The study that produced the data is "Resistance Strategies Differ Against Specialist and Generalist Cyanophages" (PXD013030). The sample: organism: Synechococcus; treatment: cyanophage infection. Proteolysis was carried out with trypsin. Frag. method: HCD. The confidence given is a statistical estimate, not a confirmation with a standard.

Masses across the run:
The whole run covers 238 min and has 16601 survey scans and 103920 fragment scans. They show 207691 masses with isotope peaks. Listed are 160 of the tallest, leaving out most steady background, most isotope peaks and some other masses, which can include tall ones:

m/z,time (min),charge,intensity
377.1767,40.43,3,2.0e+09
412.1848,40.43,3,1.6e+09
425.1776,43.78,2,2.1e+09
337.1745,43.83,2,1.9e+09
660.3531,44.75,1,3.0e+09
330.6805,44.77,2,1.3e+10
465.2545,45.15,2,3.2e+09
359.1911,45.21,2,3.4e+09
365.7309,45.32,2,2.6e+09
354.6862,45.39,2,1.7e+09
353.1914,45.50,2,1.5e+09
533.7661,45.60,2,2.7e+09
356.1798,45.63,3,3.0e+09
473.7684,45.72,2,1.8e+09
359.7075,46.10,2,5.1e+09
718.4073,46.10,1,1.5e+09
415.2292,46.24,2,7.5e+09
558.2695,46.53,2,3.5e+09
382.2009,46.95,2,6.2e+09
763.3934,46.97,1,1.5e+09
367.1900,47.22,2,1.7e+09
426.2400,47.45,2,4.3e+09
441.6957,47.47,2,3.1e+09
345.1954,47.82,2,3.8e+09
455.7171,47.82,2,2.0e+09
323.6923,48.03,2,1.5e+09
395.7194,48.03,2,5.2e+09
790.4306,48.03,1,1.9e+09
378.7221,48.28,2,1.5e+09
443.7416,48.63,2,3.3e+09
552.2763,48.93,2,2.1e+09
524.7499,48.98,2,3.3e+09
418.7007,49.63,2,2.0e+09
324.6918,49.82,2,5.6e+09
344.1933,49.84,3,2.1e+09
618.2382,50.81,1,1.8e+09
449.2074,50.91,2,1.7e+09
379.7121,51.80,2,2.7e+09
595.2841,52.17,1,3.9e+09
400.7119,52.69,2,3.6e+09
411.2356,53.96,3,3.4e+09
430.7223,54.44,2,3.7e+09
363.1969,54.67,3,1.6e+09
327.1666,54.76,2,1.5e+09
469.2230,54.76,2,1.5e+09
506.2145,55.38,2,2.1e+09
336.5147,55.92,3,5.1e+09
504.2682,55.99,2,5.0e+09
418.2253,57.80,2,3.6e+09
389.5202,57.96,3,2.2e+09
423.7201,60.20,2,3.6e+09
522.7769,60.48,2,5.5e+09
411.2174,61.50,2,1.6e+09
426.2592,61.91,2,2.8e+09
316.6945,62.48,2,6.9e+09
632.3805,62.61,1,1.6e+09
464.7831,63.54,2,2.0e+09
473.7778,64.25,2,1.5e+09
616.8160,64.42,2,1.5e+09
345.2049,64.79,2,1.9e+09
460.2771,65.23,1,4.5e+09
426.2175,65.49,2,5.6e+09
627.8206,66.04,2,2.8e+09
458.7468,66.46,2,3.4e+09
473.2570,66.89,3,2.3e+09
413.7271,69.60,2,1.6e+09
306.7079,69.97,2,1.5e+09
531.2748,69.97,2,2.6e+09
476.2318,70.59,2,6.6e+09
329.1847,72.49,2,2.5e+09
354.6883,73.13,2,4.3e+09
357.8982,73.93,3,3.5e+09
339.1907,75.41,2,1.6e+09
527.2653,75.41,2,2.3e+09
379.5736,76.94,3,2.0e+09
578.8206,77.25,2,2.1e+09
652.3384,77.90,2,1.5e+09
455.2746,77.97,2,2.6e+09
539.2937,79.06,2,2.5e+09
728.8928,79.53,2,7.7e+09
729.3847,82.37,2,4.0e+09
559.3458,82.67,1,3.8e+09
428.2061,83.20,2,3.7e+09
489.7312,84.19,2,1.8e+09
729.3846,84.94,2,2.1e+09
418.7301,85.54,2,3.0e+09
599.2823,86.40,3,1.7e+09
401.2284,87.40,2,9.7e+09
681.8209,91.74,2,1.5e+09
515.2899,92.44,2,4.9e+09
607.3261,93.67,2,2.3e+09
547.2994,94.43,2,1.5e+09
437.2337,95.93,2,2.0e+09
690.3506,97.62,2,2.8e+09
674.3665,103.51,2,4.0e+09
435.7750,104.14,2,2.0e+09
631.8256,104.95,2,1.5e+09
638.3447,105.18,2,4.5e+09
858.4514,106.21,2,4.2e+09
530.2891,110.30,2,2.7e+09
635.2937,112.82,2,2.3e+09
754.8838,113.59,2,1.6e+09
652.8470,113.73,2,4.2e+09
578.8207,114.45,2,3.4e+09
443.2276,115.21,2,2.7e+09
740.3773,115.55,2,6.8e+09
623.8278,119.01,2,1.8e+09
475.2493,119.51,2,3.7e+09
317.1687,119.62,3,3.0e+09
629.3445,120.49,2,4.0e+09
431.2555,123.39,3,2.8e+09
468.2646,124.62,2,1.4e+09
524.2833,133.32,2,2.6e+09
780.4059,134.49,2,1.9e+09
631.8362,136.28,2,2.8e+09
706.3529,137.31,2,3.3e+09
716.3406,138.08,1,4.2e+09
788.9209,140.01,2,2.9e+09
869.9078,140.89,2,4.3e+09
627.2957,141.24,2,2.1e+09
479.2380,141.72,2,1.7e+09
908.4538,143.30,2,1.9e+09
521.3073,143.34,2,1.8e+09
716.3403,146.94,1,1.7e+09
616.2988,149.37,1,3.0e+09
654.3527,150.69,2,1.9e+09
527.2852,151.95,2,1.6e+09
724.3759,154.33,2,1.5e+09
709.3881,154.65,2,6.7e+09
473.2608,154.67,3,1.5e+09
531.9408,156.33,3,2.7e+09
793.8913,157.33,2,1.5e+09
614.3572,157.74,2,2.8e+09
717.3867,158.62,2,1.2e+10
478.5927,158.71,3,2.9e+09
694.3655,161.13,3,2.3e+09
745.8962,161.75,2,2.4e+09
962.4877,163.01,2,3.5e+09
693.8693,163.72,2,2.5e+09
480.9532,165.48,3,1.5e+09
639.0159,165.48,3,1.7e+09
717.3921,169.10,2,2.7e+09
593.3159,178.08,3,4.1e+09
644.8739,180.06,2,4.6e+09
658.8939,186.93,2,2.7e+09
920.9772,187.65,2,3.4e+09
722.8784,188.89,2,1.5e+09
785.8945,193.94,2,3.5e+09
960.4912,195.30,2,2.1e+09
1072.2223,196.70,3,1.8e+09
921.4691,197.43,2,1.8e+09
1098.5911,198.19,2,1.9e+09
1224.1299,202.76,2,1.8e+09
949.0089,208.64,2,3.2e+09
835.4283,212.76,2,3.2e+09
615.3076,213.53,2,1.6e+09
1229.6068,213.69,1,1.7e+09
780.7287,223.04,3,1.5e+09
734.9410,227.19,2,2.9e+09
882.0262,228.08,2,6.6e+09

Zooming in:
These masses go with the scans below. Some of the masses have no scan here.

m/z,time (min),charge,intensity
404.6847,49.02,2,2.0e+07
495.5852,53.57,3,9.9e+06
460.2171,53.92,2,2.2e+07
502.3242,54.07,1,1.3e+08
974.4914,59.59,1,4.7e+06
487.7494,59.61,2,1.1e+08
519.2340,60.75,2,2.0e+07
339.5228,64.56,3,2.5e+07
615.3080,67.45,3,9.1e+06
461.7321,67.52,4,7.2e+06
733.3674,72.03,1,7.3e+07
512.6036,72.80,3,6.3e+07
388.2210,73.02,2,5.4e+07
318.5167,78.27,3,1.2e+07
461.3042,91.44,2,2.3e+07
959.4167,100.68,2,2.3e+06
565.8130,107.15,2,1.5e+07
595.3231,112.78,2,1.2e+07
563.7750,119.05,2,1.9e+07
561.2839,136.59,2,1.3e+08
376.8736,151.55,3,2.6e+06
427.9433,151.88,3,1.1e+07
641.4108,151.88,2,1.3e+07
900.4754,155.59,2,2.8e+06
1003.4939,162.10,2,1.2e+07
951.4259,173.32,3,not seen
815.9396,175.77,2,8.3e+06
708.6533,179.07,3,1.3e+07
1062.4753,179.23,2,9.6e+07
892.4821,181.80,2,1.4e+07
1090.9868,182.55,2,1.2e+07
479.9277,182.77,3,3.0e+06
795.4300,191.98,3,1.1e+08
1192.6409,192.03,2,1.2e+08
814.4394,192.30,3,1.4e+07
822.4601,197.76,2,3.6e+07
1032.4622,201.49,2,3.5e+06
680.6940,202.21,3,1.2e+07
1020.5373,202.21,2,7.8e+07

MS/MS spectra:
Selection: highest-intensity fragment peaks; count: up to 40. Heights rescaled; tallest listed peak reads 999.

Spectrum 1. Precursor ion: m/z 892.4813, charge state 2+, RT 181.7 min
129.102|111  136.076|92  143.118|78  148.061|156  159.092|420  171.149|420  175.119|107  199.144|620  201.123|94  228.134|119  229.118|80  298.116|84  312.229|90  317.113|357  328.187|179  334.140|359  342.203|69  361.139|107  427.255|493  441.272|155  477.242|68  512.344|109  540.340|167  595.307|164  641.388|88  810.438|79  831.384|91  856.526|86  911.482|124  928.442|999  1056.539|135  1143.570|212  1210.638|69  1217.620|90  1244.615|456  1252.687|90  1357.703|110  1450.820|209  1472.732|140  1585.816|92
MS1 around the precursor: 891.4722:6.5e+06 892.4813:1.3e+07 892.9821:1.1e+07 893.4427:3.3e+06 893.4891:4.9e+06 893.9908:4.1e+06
Best hit: VVLDITSKPPGTIEWE (99%)
Ions assigned:
mz,ion
148.06,y1
334.14,y2
831.38,y7
928.44,y8
1056.54,y9
1143.57,y10
1244.62,y11
1357.70,y12
1472.73,y13
1585.82,y14
199.14,b2
312.23,b3
427.26,b4
540.34,b5
641.39,b6
1450.82,b14
810.44,b15-NH3²⁺
171.15,a2
512.34,a5
201.12,int LD-CO
229.12,int LD
328.19,int VLD
342.20,int LDI
441.27,int VLDI
595.31,int PPGTIE
159.09,imm W

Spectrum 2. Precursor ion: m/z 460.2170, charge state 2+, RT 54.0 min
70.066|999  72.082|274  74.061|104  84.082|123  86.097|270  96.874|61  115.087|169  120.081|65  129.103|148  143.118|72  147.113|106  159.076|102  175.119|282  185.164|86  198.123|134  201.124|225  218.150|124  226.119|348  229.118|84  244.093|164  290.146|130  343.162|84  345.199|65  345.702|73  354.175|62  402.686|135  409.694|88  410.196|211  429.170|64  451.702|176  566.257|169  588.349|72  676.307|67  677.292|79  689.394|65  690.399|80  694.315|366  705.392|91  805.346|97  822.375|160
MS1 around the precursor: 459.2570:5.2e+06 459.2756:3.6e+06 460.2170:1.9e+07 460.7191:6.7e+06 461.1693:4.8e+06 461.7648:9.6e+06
Best hit: PQQFEDR (99%)
Ions assigned:
mz,ion
175.12,y1
290.15,y2
566.26,y4
694.32,y5
822.38,y6
226.12,b2
354.18,b3
676.31,y5-H2O
677.29,y5-NH3
805.35,y6-NH3
402.69,y6-H2O²⁺
198.12,a2
451.70,prec-NH3²⁺
70.07,imm P
120.08,imm F

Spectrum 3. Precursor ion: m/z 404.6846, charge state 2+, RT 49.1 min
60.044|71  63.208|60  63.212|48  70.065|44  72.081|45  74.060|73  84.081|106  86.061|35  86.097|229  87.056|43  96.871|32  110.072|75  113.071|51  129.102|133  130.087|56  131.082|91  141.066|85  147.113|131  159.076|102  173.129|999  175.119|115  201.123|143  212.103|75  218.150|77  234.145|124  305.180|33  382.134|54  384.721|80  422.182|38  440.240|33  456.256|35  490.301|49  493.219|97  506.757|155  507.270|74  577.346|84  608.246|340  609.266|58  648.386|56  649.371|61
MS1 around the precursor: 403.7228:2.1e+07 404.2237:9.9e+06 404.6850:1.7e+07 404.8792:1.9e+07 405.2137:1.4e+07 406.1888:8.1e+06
Best hit: SLDASC[+57.0215]R (95%)
Ions assigned:
mz,ion
175.12,y1
422.18,y3
493.22,y4
608.25,y5
201.12,b2
60.04,a1
173.13,a2
131.08,int AS-CO
141.07,int AS-H2O
159.08,int AS
86.10,imm L/I

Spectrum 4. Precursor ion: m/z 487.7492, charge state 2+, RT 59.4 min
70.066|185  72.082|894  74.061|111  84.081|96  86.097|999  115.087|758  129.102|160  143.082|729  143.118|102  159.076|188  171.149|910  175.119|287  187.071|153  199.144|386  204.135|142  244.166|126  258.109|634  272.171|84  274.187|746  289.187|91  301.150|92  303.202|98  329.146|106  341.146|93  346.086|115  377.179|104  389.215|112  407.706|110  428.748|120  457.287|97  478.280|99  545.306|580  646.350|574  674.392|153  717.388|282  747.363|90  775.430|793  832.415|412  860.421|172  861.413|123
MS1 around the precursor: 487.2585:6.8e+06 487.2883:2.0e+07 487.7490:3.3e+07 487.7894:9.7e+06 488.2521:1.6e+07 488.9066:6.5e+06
Best hit: AADATGVDVR (99%)
Ions assigned:
mz,ion
175.12,y1
274.19,y2
389.22,y3
545.31,y5
646.35,y6
717.39,y7
832.42,y8
143.08,b2
258.11,b3
329.15,b4
407.71,y8-H2O²⁺
115.09,a2
301.15,a4
159.08,int TG
187.07,int AD
72.08,imm V
74.06,imm T

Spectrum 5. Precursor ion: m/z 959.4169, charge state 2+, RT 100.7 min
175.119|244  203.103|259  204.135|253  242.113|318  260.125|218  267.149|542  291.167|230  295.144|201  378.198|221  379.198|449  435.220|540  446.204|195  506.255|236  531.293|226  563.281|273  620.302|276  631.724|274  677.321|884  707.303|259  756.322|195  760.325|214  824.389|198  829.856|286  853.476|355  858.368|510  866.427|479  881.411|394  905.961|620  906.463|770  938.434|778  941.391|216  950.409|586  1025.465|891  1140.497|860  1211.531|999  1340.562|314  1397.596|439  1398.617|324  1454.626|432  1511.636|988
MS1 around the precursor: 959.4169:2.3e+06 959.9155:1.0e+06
Best hit: TTGFGGGEADSGGFGGGAGSSGK (99%)
Ions assigned:
mz,ion
204.14,y2
291.17,y3
378.20,y4
435.22,y5
506.26,y6
563.28,y7
620.30,y8
677.32,y9
824.39,y10
881.41,y11
938.43,y12
1025.47,y13
1140.50,y14
1211.53,y15
1340.56,y16
1397.60,y17
1454.63,y18
1511.64,y19
756.32,y19²⁺
829.86,y20²⁺
858.37,y21²⁺
203.10,b2
260.13,b3
707.30,b8
242.11,b3-H2O
446.20,b5-H2O
760.33,b9-H2O
950.41,prec-H2O²⁺

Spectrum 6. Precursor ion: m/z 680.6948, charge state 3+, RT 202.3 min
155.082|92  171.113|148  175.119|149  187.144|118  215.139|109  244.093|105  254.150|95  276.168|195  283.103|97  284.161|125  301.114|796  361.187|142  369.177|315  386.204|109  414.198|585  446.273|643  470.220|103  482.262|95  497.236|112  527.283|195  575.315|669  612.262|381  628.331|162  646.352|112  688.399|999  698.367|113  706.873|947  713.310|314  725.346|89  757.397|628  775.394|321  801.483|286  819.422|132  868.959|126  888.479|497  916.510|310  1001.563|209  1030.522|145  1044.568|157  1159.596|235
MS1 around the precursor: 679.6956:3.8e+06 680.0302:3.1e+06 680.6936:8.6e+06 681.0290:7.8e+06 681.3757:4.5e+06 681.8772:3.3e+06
Best hit: DGQLITPGVDQDILEGITR (99%)
Ions assigned:
mz,ion
175.12,y1
276.17,y2
446.27,y4
575.32,y5
688.40,y6
801.48,y7
916.51,y8
1044.57,y9
1159.60,y10
706.87,y13²⁺
757.40,y14²⁺
301.11,b3
414.20,b4
527.28,b5
628.33,b6
698.37,y13-NH3²⁺
283.10,b3-H2O
386.20,a4
155.08,int PG
171.11,int GI
187.14,int IT-CO
215.14,int IT
244.09,int DQ
254.15,int PGV
369.18,int PGVD
497.24,int PGVDQ
612.26,int PGVDQD

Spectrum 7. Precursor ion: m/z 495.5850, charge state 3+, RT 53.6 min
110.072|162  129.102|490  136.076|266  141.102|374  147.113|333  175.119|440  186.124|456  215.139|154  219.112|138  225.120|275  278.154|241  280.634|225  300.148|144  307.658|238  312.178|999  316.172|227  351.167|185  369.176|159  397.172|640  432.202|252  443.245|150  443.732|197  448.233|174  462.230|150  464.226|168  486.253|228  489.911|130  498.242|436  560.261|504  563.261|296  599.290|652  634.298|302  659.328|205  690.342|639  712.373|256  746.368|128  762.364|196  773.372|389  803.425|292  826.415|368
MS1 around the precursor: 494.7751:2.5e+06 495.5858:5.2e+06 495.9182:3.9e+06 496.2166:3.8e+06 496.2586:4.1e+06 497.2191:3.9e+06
Best hit: RQM[+15.9949]QVNLTADHR (99%)
Ions assigned:
mz,ion
175.12,y1
312.18,y2
498.24,y4
599.29,y5
300.15,y5²⁺
712.37,y6
826.42,y7
432.20,b3
560.26,b4
280.63,b4²⁺
659.33,b5
773.37,b6
443.73,b7²⁺
489.91,prec-NH3³⁺
215.14,int LT
110.07,imm H

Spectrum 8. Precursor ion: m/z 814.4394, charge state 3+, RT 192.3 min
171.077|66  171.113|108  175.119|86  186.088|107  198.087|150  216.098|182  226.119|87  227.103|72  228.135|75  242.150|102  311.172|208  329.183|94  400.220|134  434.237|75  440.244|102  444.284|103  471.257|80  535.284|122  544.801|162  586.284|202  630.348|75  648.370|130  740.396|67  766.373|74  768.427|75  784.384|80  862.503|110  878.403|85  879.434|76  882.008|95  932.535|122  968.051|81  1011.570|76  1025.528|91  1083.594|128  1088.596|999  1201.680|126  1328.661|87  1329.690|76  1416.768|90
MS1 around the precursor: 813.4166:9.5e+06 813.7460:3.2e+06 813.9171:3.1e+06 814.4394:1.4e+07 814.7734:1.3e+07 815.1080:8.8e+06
Best hit: [+57.0215]-ASIAADPTLQSQLPETLLTSTAR (75%)
Ions assigned:
mz,ion
175.12,y1
434.24,y4
535.28,y5
648.37,y6
862.50,y8
1088.60,y10
544.80,y10²⁺
1201.68,y11
1416.77,y13
216.10,b2
329.18,b3
400.22,b4
471.26,b5
586.28,b6
784.38,b8
1025.53,b10
198.09,b2-H2O
311.17,b3-H2O
766.37,b8-H2O
227.10,int PE
242.15,int LQ

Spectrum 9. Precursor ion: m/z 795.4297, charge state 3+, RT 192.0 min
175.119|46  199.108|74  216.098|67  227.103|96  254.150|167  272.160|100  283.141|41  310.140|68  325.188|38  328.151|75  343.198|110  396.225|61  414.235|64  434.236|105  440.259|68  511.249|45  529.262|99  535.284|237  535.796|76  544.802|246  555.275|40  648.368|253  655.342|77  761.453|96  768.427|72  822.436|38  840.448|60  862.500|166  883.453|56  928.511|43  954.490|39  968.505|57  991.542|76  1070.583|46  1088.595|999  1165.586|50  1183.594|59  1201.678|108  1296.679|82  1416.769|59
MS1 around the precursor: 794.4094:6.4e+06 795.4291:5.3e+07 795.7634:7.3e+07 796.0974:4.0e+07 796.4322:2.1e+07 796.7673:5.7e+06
Best hit: ASIAADPTLQSQLPETLLTSTAR (99%)
Ions assigned:
mz,ion
175.12,y1
434.24,y4
535.28,y5
648.37,y6
761.45,y7
862.50,y8
991.54,y9
1088.60,y10
544.80,y10²⁺
1201.68,y11
1416.77,y13
928.51,y17²⁺
272.16,b3
343.20,b4
414.24,b5
529.26,b6
840.45,b9
968.51,b10
1183.59,b12
1296.68,b13
1070.58,y10-H2O
535.80,y10-H2O²⁺
254.15,b3-H2O
325.19,b4-H2O
396.23,b5-H2O
511.25,b6-H2O
822.44,b9-H2O
1165.59,b12-H2O
199.11,int PT
216.10,int QS
227.10,int PE
310.14,int PET-H2O
328.15,int PET
655.34,int PTLQSQ

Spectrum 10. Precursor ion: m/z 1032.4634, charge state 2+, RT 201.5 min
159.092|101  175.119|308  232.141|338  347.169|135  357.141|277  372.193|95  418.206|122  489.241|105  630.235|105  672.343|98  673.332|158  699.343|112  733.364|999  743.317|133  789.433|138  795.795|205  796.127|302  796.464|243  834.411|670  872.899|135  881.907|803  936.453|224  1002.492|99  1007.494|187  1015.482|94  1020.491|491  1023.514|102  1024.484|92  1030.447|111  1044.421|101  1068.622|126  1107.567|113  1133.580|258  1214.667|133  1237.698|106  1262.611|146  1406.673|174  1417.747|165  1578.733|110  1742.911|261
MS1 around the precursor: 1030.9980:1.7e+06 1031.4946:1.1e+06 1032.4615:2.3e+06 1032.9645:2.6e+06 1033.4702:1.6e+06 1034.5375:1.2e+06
Best hit: WDPSGDGSELWTPFAADGR (99%)
Ions assigned:
mz,ion
175.12,y1
232.14,y2
347.17,y3
418.21,y4
489.24,y5
733.36,y7
834.41,y8
1020.49,y9
1133.58,y10
1262.61,y11
1406.67,y13
1578.73,y15
881.91,y17²⁺
1044.42,b10
1002.49,y9-H2O
872.90,y17-H2O²⁺
357.14,int DPSG
159.09,imm W

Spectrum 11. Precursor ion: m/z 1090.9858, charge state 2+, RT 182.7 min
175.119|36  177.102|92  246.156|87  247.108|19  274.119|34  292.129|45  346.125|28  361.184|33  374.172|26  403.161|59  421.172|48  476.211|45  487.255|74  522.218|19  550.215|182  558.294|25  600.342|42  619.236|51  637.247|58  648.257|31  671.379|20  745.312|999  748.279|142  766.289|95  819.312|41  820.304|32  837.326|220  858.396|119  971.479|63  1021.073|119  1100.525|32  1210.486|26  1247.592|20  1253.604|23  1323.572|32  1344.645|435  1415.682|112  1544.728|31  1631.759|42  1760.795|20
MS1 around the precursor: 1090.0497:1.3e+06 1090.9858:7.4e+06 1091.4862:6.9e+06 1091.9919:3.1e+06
Best hit: [+57.0215]-FSEESEAPFELIPGDDDAR (65%)
Ions assigned:
mz,ion
175.12,y1
246.16,y2
361.18,y3
476.21,y4
648.26,y6
745.31,y7
858.40,y8
971.48,y9
1100.53,y10
1247.59,y11
1344.65,y12
1415.68,y13
1544.73,y14
1631.76,y15
1760.80,y16
292.13,b2
421.17,b3
550.22,b4
637.25,b5
766.29,b6
837.33,b7
1210.49,b10
1323.57,b11
274.12,b2-H2O
403.16,b3-H2O
619.24,b5-H2O
748.28,b6-H2O
819.31,b7-H2O
177.10,a1
522.22,a4
346.13,int SEE
374.17,int PFE
487.26,int PFEL
600.34,int PFELI

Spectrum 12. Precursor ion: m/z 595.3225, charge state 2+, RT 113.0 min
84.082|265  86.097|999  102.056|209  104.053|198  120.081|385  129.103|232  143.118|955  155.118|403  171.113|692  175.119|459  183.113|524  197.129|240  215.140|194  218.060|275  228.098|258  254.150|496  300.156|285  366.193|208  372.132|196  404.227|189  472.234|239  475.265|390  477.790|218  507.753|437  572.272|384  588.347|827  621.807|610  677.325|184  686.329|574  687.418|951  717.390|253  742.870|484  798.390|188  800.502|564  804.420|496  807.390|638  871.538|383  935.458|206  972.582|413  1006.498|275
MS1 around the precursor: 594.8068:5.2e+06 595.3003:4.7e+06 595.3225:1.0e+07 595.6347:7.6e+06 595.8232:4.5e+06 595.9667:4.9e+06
Best hit: GC[+57.0215]TALVIATGAR (99%)
Ions assigned:
mz,ion
175.12,y1
404.23,y4
475.27,y5
588.35,y6
687.42,y7
800.50,y8
871.54,y9
972.58,y10
218.06,b2
477.79,y10-H2O²⁺
372.13,b4-H2O
86.10,imm L/I

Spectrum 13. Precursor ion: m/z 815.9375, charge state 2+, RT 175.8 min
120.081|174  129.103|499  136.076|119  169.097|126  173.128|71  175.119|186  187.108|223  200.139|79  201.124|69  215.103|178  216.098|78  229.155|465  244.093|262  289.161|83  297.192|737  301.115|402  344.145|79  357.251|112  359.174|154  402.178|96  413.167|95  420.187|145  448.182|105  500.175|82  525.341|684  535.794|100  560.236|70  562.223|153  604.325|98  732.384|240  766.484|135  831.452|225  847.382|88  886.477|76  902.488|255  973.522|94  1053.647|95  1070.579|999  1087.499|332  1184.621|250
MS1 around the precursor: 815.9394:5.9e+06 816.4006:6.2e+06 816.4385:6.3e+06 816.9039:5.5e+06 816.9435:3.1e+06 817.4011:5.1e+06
Best hit: DVESFSTVAGIPAKPL (90%)
Ions assigned:
mz,ion
229.16,y2
357.25,y3
525.34,y5
766.48,y8
215.10,b2
344.15,b3
413.17,b4-H2O
560.24,b5-H2O
847.38,b8-H2O
187.11,a2
297.19,int PAK
120.08,imm F

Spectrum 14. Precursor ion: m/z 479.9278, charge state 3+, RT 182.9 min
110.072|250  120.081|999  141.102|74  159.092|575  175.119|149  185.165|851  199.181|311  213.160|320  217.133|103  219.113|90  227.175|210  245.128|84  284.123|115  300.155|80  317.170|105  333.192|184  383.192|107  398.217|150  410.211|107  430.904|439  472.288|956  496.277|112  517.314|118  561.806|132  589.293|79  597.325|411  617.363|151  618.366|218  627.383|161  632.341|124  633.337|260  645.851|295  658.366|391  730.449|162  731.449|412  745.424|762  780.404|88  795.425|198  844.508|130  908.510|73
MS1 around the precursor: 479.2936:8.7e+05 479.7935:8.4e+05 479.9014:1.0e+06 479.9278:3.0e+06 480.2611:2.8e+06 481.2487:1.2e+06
Best hit: FPADVLHWPLSR (99%)
Ions assigned:
mz,ion
175.12,y1
472.29,y4
658.37,y5
795.43,y6
398.22,y6²⁺
908.51,y7
561.81,y9²⁺
597.33,y10²⁺
645.85,y11²⁺
430.90,y11³⁺
245.13,b2
780.40,b7
217.13,a2
185.17,int VL-CO
213.16,int VL
284.12,int PAD
383.19,int PADV
496.28,int PADVL
633.34,int PADVLH
110.07,imm H
120.08,imm F
159.09,imm W

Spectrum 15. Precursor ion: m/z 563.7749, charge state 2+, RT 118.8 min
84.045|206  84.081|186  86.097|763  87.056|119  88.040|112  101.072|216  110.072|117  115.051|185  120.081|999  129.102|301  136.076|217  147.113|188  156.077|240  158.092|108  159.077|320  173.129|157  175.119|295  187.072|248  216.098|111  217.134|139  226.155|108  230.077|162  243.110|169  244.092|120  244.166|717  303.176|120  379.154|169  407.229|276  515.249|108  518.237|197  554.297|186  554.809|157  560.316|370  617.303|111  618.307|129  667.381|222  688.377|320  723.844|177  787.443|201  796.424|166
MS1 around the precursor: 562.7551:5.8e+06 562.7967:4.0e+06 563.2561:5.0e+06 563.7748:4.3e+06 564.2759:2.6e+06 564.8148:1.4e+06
Best hit: GGDTEFLYPK (99%)
Ions assigned:
mz,ion
147.11,y1
244.17,y2
407.23,y3
667.38,y5
796.42,y6
115.05,b2
230.08,b3
129.10,y1-H2O
226.16,y2-H2O
87.06,a2
84.05,imm E-H2O
84.08,imm K-NH3
86.10,imm L/I
88.04,imm D
120.08,imm F
136.08,imm Y

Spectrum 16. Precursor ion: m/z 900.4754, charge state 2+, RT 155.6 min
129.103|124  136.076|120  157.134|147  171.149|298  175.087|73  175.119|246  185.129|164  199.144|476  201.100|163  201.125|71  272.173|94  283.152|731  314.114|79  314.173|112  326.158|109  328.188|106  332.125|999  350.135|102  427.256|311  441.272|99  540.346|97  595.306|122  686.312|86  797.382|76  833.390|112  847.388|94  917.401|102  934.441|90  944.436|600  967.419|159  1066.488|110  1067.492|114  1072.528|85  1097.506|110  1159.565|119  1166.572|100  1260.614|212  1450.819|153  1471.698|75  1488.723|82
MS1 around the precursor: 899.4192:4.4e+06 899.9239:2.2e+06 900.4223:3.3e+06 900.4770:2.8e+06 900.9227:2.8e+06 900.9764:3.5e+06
Compared with scan 1, this peptide measures about 15.99 Da heavier. Recurring here: that scan's b2, b4, b5 and b14. Shifted by that mass: that scan's y2 to 350.14, y7 to 847.39, y8 to 944.44, y9 to 1072.53, y10 to 1159.57.
Best hit: VVLDITSKPPGTIEW[+15.9949]E (75%)
Ions assigned:
mz,ion
350.14,y2
847.39,y7
944.44,y8
1072.53,y9
1159.57,y10
1260.61,y11
1488.72,y13
199.14,b2
427.26,b4
540.35,b5
1450.82,b14
332.13,y2-H2O
1471.70,y13-NH3
171.15,a2
328.19,int VLD
441.27,int VLDI
595.31,int PPGTIE

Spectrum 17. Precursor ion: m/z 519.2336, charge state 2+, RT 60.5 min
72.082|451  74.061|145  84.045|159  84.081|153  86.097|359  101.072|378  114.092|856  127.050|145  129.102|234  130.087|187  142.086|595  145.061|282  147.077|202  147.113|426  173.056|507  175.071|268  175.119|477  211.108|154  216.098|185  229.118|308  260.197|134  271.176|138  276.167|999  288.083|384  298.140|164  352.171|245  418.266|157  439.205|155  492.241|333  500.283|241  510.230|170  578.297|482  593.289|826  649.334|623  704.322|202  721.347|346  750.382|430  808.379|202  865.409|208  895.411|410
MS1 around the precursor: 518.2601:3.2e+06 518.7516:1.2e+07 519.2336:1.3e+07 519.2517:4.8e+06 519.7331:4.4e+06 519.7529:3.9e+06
Best hit: N[+0.9840]GDTAC[+57.0215]SAIK (95%)
Ions assigned:
mz,ion
147.11,y1
260.20,y2
418.27,y4
578.30,y5
649.33,y6
750.38,y7
865.41,y8
173.06,b2
288.08,b3
129.10,y1-H2O
130.09,y1-NH3
145.06,a2
510.23,prec-H2O²⁺
74.06,imm T
84.08,imm K-NH3
86.10,imm L/I

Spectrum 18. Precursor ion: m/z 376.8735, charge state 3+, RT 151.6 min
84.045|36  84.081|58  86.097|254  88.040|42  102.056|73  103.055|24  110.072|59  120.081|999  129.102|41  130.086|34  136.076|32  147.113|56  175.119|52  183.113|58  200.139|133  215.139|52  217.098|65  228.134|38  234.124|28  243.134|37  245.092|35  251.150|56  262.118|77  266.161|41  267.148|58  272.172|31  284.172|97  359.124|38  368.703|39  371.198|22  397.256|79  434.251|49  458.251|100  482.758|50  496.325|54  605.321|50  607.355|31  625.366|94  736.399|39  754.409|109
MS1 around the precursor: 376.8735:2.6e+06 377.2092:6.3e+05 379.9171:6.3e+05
Best hit: FNLEEVLHK (99%)
Ions assigned:
mz,ion
147.11,y1
284.17,y2
397.26,y3
496.33,y4
625.37,y5
754.41,y6
434.25,y7²⁺
262.12,b2
129.10,y1-H2O
130.09,y1-NH3
266.16,y2-H2O
267.15,y2-NH3
607.36,y5-H2O
736.40,y6-H2O
368.70,y6-H2O²⁺
482.76,y8-NH3²⁺
245.09,b2-NH3
234.12,a2
371.20,prec-NH3³⁺
200.14,int NL-CO
215.14,int LE-CO
228.13,int NL
243.13,int LE
251.15,int LH
84.05,imm E-H2O
84.08,imm K-NH3
86.10,imm L/I
102.06,imm E
110.07,imm H
120.08,imm F

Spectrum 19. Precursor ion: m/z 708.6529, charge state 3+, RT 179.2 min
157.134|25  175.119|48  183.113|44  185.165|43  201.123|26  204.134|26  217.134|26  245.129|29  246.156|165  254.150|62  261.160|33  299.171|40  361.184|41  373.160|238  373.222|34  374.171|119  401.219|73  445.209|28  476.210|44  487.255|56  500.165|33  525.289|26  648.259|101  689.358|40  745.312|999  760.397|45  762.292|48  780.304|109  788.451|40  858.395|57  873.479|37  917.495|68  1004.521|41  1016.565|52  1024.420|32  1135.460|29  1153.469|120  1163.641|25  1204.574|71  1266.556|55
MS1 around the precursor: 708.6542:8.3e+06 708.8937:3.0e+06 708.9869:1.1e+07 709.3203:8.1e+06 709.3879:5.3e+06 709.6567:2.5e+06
Best hit: FSEESEAPFELIPGDDDAR (99%)
Ions assigned:
mz,ion
175.12,y1
246.16,y2
361.18,y3
476.21,y4
648.26,y6
745.31,y7
373.16,y7²⁺
858.40,y8
780.30,b7
1024.42,b9
1153.47,b10
1266.56,b11
762.29,b7-H2O
1135.46,b10-H2O
217.13,int PF-CO
245.13,int PF
374.17,int PFE
445.21,int EAPF
487.26,int PFEL
500.17,int PGDDD

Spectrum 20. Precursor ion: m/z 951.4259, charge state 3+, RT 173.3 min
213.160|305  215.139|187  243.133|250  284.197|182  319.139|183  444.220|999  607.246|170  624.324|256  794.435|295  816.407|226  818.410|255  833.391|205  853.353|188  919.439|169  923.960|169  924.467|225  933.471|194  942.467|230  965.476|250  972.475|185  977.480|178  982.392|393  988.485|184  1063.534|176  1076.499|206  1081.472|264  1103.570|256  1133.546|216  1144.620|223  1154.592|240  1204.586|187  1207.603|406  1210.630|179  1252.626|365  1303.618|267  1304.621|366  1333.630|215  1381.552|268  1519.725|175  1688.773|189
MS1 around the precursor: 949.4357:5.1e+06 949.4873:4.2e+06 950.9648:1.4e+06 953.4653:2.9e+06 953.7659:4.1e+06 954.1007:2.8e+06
Best hit: HLVEAGDEVIVFC[+57.0215]PEGC[+57.0215]PDEYMGAR selected as M+2 (35%)
Ions assigned:
mz,ion
1381.55,y12
1063.53,b10
833.39,b8-H2O
1144.62,b11-H2O

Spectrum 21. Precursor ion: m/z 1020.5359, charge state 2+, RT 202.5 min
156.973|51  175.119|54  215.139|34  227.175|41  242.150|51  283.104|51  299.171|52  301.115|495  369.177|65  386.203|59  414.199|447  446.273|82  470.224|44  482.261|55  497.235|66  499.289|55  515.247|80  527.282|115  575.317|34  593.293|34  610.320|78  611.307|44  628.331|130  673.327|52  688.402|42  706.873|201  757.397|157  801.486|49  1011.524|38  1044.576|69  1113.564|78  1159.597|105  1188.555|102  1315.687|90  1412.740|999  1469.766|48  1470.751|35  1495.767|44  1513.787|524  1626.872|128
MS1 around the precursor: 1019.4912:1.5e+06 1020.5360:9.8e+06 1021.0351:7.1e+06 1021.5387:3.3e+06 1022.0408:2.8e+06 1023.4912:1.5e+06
Same neutral mass as scan 6, in a different charge state and at about the same time. Recurring here: that scan's y4, y5, y6, y7, y9, y10, y13²⁺ and y14²⁺.
Best hit: DGQLITPGVDQDILEGITR (99%)
Ions assigned:
mz,ion
175.12,y1
446.27,y4
575.32,y5
688.40,y6
801.49,y7
1044.58,y9
1159.60,y10
1315.69,y12
1412.74,y13
706.87,y13²⁺
1513.79,y14
757.40,y14²⁺
1626.87,y15
301.12,b3
414.20,b4
527.28,b5
628.33,b6
1495.77,y14-H2O
283.10,b3-H2O
610.32,b6-H2O
611.31,b6-NH3
386.20,a4
499.29,a5
1011.52,prec-H2O²⁺
215.14,int IT
227.18,int LI
242.15,int QL
299.17,int GQL
369.18,int PGVD
497.24,int PGVDQ

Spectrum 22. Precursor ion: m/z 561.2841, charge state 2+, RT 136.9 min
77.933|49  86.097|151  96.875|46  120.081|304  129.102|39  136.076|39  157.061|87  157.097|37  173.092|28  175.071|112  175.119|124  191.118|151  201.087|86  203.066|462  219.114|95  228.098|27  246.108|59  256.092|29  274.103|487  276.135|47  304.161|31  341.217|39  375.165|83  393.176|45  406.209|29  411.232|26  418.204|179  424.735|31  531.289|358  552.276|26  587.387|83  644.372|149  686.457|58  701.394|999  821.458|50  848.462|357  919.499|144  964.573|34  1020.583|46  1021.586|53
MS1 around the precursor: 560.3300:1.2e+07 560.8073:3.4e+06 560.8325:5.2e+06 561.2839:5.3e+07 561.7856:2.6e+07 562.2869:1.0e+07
Best hit: SDAFGLINER (99%)
Ions assigned:
mz,ion
175.12,y1
304.16,y2
418.20,y3
531.29,y4
644.37,y5
701.39,y6
848.46,y7
424.74,y7²⁺
919.50,y8
203.07,b2
274.10,b3
256.09,b3-H2O
175.07,a2
246.11,a3
552.28,prec-H2O²⁺
191.12,int AF-CO
219.11,int AF
276.14,int AFG
341.22,int LIN
86.10,imm L/I
120.08,imm F

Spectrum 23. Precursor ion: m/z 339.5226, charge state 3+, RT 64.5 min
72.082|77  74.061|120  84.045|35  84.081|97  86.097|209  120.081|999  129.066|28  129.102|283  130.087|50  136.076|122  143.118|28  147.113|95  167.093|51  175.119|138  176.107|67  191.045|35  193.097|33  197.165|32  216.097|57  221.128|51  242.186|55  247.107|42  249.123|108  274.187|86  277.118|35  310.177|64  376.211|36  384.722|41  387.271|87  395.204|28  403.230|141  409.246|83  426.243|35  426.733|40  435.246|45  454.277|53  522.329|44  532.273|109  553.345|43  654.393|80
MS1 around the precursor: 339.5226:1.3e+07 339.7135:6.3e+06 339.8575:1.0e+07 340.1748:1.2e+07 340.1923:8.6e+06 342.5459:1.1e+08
Best hit: FTNTVH[+57.0215]IK (75%)
Ions assigned:
mz,ion
147.11,y1
74.06,y1²⁺
454.28,y3
553.35,y4
654.39,y5
384.72,y6²⁺
435.25,y7²⁺
249.12,b2
129.10,y1-H2O
130.09,y1-NH3
242.19,y2-H2O
376.21,y6-NH3²⁺
426.24,y7-H2O²⁺
426.73,y7-NH3²⁺
221.13,a2
216.10,int TN
395.20,int TVH[+57.0215]
72.08,imm V
84.08,imm K-NH3
86.10,imm L/I
120.08,imm F

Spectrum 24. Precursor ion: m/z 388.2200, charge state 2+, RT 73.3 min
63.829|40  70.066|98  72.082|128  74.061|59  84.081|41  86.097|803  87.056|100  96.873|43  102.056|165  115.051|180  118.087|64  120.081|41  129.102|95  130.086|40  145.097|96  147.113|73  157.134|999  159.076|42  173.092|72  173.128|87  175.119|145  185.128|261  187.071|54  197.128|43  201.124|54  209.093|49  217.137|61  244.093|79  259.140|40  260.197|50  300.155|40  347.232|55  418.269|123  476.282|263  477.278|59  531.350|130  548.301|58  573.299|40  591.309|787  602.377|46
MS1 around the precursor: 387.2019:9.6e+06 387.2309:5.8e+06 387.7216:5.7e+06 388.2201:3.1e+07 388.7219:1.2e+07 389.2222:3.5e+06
Best hit: ALDSLTR (70%)
Ions assigned:
mz,ion
175.12,y1
476.28,y4
591.31,y5
185.13,b2
300.16,b3
259.14,y2-NH3
573.30,y5-H2O
157.13,a2
173.13,int SL-CO
201.12,int SL
74.06,imm T
86.10,imm L/I

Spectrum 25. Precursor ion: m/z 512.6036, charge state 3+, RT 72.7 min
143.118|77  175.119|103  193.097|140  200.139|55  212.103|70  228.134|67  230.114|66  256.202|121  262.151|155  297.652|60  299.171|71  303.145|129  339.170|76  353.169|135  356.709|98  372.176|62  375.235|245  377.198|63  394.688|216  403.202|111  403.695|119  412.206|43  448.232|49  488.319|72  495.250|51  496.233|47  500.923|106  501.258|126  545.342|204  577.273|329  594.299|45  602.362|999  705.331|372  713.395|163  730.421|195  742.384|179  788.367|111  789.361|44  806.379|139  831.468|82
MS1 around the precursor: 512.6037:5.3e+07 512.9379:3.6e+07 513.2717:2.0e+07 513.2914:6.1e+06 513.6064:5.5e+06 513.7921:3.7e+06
Best hit: [+57.0215]-YRAEQTQGGLISR (75%)
Ions assigned:
mz,ion
175.12,y1
262.15,y2
375.24,y3
488.32,y4
545.34,y5
602.36,y6
730.42,y7
831.47,y8
377.20,b2
448.23,b3
577.27,b4
705.33,b5
353.17,b5²⁺
806.38,b6
403.70,b6²⁺
496.23,b8²⁺
713.40,y7-NH3
356.71,y7-H2O²⁺
788.37,b6-H2O
394.69,b6-H2O²⁺
193.10,a1
212.10,int QT-H2O
228.13,int GGL
230.11,int QT

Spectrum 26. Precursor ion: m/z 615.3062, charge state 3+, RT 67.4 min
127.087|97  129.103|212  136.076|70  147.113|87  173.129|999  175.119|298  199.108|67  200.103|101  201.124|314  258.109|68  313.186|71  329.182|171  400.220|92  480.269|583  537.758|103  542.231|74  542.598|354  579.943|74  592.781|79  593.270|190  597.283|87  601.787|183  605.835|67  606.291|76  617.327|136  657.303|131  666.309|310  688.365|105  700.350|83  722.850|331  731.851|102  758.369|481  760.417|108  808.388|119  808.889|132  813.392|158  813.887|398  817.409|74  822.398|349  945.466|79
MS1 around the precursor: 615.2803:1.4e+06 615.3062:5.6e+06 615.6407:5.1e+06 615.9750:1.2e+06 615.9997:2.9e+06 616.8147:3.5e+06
Best hit: TVQALEQEQEAHPAHR (99%)
Ions assigned:
mz,ion
175.12,y1
480.27,y4
617.33,y5
688.37,y6
817.41,y7
945.47,y8
537.76,y9²⁺
601.79,y10²⁺
666.31,y11²⁺
722.85,y12²⁺
758.37,y13²⁺
822.40,y14²⁺
201.12,b2
329.18,b3
400.22,b4
592.78,y10-H2O²⁺
593.27,y10-NH3²⁺
657.30,y11-H2O²⁺
813.39,y14-H2O²⁺
813.89,y14-NH3²⁺
173.13,a2
200.10,int QA
258.11,int EQ
313.19,int QAL

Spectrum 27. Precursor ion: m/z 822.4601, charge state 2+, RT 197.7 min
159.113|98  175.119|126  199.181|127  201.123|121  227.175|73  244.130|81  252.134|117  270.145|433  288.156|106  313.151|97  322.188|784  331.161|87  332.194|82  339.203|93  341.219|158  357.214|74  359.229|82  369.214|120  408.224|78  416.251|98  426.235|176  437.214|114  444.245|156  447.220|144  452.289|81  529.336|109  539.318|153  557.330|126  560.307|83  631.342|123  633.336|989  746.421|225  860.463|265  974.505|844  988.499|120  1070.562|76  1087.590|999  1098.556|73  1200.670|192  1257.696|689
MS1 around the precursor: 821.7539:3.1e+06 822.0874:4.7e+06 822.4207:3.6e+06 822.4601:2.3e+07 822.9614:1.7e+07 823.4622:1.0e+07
Best hit: LSSVGIINNLPVDFR (99%)
Ions assigned:
mz,ion
175.12,y1
322.19,y2
437.21,y3
633.34,y5
746.42,y6
860.46,y7
974.51,y8
1087.59,y9
1200.67,y10
1257.70,y11
201.12,b2
288.16,b3
444.25,b5
557.33,b6
1070.56,y9-NH3
270.15,b3-H2O
369.21,b4-H2O
426.24,b5-H2O
539.32,b6-H2O
416.25,a5
529.34,a6
199.18,int II-CO
227.18,int II
244.13,int SVG
331.16,int SSVG
341.22,int IIN
357.21,int SVGI

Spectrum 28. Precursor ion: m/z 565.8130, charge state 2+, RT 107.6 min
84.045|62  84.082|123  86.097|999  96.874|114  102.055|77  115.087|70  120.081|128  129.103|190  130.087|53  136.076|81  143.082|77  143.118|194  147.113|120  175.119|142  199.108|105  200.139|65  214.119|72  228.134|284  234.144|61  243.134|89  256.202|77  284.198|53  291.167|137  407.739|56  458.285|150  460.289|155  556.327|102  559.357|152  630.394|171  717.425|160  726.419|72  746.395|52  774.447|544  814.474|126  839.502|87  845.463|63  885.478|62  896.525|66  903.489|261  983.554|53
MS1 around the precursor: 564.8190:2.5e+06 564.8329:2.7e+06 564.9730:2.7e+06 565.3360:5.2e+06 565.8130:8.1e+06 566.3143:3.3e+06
Best hit: GGLEGSAVTAIR (99%)
Ions assigned:
mz,ion
175.12,y1
460.29,y4
559.36,y5
630.39,y6
717.43,y7
774.45,y8
903.49,y9
228.13,b3
885.48,y9-H2O
200.14,a3
243.13,int LE
84.05,imm E-H2O
86.10,imm L/I
102.06,imm E

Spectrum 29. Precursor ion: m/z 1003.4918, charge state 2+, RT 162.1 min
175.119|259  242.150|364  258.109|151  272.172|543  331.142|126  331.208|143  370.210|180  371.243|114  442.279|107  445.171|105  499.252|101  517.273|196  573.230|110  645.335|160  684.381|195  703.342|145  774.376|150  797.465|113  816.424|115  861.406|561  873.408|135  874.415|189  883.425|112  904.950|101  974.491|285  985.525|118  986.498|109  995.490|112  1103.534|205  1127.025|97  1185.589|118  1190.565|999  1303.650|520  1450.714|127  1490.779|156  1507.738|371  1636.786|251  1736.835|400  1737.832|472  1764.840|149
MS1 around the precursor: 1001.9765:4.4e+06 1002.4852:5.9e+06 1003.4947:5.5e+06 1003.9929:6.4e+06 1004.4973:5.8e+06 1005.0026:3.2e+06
Best hit: LQQEGFISEISEQGEGVR (99%)
Ions assigned:
mz,ion
175.12,y1
331.21,y3
517.27,y5
645.34,y6
774.38,y7
861.41,y8
974.49,y9
1103.53,y10
1190.57,y11
1303.65,y12
1450.71,y13
1507.74,y14
1636.79,y15
1764.84,y16
242.15,b2
370.21,b3
499.25,b4
703.34,b6
816.42,b7
874.42,y16-NH3²⁺
258.11,int QE

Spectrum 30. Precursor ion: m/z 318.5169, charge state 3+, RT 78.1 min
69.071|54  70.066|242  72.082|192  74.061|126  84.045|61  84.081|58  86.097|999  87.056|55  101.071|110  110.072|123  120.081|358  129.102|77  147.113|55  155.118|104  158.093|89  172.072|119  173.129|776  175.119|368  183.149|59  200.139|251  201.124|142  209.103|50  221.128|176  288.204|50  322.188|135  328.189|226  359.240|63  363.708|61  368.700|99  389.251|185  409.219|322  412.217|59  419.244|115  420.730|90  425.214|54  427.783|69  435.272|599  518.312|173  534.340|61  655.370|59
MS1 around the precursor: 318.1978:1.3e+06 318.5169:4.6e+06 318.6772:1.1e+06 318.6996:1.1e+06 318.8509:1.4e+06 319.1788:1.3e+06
Best hit: INAHVLMR (99%)
Ions assigned:
mz,ion
175.12,y1
419.24,y3
518.31,y4
655.37,y5
328.19,y5²⁺
363.71,y6²⁺
420.73,y7²⁺
158.09,y1-NH3
412.22,y7-NH3²⁺
200.14,a2
72.08,imm V
86.10,imm L/I
87.06,imm N
110.07,imm H

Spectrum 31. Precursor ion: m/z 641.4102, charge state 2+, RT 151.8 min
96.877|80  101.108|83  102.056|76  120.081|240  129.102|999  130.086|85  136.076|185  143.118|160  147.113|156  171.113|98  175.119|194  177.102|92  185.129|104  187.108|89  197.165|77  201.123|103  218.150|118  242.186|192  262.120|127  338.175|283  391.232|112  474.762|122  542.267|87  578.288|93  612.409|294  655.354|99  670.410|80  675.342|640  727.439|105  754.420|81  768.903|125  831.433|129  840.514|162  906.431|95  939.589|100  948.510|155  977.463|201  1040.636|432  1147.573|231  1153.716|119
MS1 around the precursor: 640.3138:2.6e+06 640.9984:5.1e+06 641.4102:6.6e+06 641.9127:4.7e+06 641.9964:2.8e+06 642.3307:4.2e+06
Best hit: KITVLDPIALAK (99%)
Ions assigned:
mz,ion
147.11,y1
218.15,y2
612.41,y6
727.44,y7
840.51,y8
939.59,y9
1040.64,y10
1153.72,y11
242.19,b2
670.41,b6
129.10,y1-H2O
130.09,y1-NH3
201.12,y2-NH3
101.11,a1

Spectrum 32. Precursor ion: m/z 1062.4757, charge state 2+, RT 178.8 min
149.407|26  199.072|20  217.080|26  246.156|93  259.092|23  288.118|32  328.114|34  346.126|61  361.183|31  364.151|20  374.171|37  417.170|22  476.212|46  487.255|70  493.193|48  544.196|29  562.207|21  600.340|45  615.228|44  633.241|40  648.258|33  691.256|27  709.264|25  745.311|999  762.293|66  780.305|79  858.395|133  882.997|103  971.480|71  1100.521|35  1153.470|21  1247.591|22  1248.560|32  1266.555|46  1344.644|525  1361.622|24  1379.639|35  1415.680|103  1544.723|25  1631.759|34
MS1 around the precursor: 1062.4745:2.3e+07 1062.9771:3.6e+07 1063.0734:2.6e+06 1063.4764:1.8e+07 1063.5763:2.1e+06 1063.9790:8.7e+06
Same neutral mass as scan 19, in a different charge state and at about the same time. Recurring here: that scan's b10, b11, y2, y3, y4, y6, y7 and y8.
Best hit: FSEESEAPFELIPGDDDAR (99%)
Ions assigned:
mz,ion
246.16,y2
361.18,y3
476.21,y4
648.26,y6
745.31,y7
858.40,y8
971.48,y9
1100.52,y10
1247.59,y11
1344.64,y12
1415.68,y13
1544.72,y14
1631.76,y15
364.15,b3
493.19,b4
709.26,b6
780.31,b7
1153.47,b10
1266.56,b11
1379.64,b12
691.26,b6-H2O
762.29,b7-H2O
1361.62,b12-H2O
199.07,int SE-H2O
217.08,int SE
259.09,int EE
288.12,int SEA
328.11,int SEE-H2O
346.13,int SEE
374.17,int PFE
487.26,int PFEL
600.34,int PFELI

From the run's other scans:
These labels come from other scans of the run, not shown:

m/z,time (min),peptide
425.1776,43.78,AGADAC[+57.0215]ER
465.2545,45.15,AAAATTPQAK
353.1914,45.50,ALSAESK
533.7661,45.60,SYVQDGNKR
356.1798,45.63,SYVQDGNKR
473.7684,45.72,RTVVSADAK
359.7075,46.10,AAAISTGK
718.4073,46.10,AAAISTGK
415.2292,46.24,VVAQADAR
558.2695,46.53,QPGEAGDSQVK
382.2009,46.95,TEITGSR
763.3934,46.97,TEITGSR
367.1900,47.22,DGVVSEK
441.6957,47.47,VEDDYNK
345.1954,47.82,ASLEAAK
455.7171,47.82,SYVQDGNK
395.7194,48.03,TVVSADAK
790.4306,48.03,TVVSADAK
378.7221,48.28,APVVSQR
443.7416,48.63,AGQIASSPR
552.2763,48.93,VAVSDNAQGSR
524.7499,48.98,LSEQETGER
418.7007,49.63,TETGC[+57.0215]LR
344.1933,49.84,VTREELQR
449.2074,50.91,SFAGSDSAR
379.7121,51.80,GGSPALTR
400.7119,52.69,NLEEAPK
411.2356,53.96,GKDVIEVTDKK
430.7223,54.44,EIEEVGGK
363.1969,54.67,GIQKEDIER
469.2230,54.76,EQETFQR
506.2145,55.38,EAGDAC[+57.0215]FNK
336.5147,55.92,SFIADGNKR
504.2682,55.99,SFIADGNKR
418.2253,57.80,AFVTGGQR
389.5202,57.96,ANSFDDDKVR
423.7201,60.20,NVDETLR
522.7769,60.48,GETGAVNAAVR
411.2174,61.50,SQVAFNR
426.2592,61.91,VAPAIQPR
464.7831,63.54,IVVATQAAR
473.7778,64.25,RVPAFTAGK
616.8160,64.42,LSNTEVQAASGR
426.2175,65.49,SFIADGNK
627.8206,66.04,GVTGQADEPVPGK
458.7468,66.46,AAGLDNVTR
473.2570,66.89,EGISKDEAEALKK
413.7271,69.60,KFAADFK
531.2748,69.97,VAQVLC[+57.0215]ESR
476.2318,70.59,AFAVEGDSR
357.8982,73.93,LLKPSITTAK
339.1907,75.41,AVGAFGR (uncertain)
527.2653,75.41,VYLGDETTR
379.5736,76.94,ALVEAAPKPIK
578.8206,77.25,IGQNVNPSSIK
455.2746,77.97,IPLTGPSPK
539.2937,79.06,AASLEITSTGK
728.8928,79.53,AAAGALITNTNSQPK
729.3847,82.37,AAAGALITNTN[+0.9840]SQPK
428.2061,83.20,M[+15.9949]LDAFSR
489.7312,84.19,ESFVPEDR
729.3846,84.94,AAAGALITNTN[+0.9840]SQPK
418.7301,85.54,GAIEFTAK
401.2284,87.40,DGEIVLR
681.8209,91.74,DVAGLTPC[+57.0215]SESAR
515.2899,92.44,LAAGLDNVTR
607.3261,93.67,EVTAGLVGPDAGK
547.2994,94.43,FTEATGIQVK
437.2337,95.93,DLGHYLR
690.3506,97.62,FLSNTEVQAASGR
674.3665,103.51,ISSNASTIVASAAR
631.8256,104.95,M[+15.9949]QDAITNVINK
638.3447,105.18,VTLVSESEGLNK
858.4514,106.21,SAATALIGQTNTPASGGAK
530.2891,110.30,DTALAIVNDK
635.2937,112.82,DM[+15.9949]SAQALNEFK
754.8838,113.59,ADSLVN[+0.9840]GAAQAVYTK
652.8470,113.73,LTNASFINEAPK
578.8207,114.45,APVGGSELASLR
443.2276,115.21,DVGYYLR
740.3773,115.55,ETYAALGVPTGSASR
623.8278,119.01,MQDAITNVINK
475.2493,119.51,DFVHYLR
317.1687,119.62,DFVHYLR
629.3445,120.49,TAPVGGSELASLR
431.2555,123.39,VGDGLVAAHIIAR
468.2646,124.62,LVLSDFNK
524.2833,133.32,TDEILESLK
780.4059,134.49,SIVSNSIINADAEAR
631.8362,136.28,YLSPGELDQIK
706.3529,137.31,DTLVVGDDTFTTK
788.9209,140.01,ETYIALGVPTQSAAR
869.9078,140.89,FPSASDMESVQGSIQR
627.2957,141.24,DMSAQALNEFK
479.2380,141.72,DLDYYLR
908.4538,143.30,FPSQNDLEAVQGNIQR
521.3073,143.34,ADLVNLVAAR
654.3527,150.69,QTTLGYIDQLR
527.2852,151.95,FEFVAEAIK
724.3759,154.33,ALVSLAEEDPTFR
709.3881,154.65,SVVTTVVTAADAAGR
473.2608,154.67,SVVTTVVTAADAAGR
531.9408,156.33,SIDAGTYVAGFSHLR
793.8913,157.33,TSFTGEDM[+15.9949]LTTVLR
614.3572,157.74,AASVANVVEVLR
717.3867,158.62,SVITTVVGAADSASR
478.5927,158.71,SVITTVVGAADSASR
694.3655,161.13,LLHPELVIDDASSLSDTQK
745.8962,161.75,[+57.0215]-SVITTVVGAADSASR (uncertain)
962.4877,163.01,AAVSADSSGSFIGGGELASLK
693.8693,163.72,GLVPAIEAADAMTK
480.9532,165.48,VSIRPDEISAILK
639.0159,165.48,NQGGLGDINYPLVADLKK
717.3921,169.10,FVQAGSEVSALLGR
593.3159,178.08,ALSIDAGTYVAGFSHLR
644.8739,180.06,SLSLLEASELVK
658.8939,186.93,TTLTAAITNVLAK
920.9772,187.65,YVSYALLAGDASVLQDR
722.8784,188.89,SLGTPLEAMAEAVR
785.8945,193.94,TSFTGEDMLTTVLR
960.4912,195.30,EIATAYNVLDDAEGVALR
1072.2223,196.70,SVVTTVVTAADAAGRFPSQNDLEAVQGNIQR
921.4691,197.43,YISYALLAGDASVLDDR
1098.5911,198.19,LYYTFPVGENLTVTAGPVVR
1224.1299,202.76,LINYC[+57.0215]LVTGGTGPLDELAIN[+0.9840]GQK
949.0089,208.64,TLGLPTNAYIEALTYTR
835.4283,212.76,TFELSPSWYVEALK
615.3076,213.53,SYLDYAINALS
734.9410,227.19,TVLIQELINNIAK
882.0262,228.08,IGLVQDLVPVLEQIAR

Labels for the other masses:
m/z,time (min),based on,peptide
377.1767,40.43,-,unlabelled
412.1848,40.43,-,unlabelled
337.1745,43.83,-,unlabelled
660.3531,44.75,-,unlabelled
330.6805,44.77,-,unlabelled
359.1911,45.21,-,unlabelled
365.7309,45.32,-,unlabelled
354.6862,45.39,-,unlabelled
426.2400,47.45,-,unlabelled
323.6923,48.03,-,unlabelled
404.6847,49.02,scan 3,SLDASC[+57.0215]R
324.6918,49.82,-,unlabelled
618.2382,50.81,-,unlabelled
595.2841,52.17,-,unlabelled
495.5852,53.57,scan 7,RQM[+15.9949]QVNLTADHR
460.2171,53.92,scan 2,PQQFEDR
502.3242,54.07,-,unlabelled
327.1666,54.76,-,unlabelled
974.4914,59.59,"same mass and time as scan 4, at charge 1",AADATGVDVR
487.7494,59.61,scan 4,AADATGVDVR
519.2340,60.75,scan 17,N[+0.9840]GDTAC[+57.0215]SAIK
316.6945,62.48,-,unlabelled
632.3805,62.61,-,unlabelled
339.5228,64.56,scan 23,FTNTVH[+57.0215]IK (uncertain)
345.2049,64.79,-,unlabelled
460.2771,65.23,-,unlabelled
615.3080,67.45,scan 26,TVQALEQEQEAHPAHR
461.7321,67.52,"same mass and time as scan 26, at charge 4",TVQALEQEQEAHPAHR
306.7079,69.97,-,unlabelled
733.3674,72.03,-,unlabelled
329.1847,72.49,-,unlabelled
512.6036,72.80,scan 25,[+57.0215]-YRAEQTQGGLISR (uncertain)
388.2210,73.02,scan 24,ALDSLTR (uncertain)
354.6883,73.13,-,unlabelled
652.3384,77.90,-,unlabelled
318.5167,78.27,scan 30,INAHVLMR
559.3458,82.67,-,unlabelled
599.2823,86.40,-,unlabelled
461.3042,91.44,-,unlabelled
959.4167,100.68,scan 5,TTGFGGGEADSGGFGGGAGSSGK
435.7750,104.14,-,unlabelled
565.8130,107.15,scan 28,GGLEGSAVTAIR
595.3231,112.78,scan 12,GC[+57.0215]TALVIATGAR
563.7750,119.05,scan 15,GGDTEFLYPK
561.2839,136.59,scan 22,SDAFGLINER
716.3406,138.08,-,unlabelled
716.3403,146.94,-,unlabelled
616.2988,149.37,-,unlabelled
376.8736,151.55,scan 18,FNLEEVLHK
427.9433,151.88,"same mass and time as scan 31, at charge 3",KITVLDPIALAK
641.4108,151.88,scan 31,KITVLDPIALAK
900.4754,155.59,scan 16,VVLDITSKPPGTIEW[+15.9949]E (uncertain)
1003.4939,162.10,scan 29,LQQEGFISEISEQGEGVR
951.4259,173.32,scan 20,HLVEAGDEVIVFC[+57.0215]PEGC[+57.0215]PDEYMGAR selected as M+2 (only a guess)
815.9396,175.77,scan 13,DVESFSTVAGIPAKPL
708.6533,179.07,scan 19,FSEESEAPFELIPGDDDAR
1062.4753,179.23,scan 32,FSEESEAPFELIPGDDDAR
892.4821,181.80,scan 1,VVLDITSKPPGTIEWE
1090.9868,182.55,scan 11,[+57.0215]-FSEESEAPFELIPGDDDAR (uncertain)
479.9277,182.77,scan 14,FPADVLHWPLSR
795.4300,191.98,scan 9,ASIAADPTLQSQLPETLLTSTAR
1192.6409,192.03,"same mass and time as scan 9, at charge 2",ASIAADPTLQSQLPETLLTSTAR
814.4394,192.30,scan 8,[+57.0215]-ASIAADPTLQSQLPETLLTSTAR (uncertain)
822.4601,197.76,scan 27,LSSVGIINNLPVDFR
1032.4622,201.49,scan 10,WDPSGDGSELWTPFAADGR
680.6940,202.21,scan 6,DGQLITPGVDQDILEGITR
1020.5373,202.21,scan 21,DGQLITPGVDQDILEGITR
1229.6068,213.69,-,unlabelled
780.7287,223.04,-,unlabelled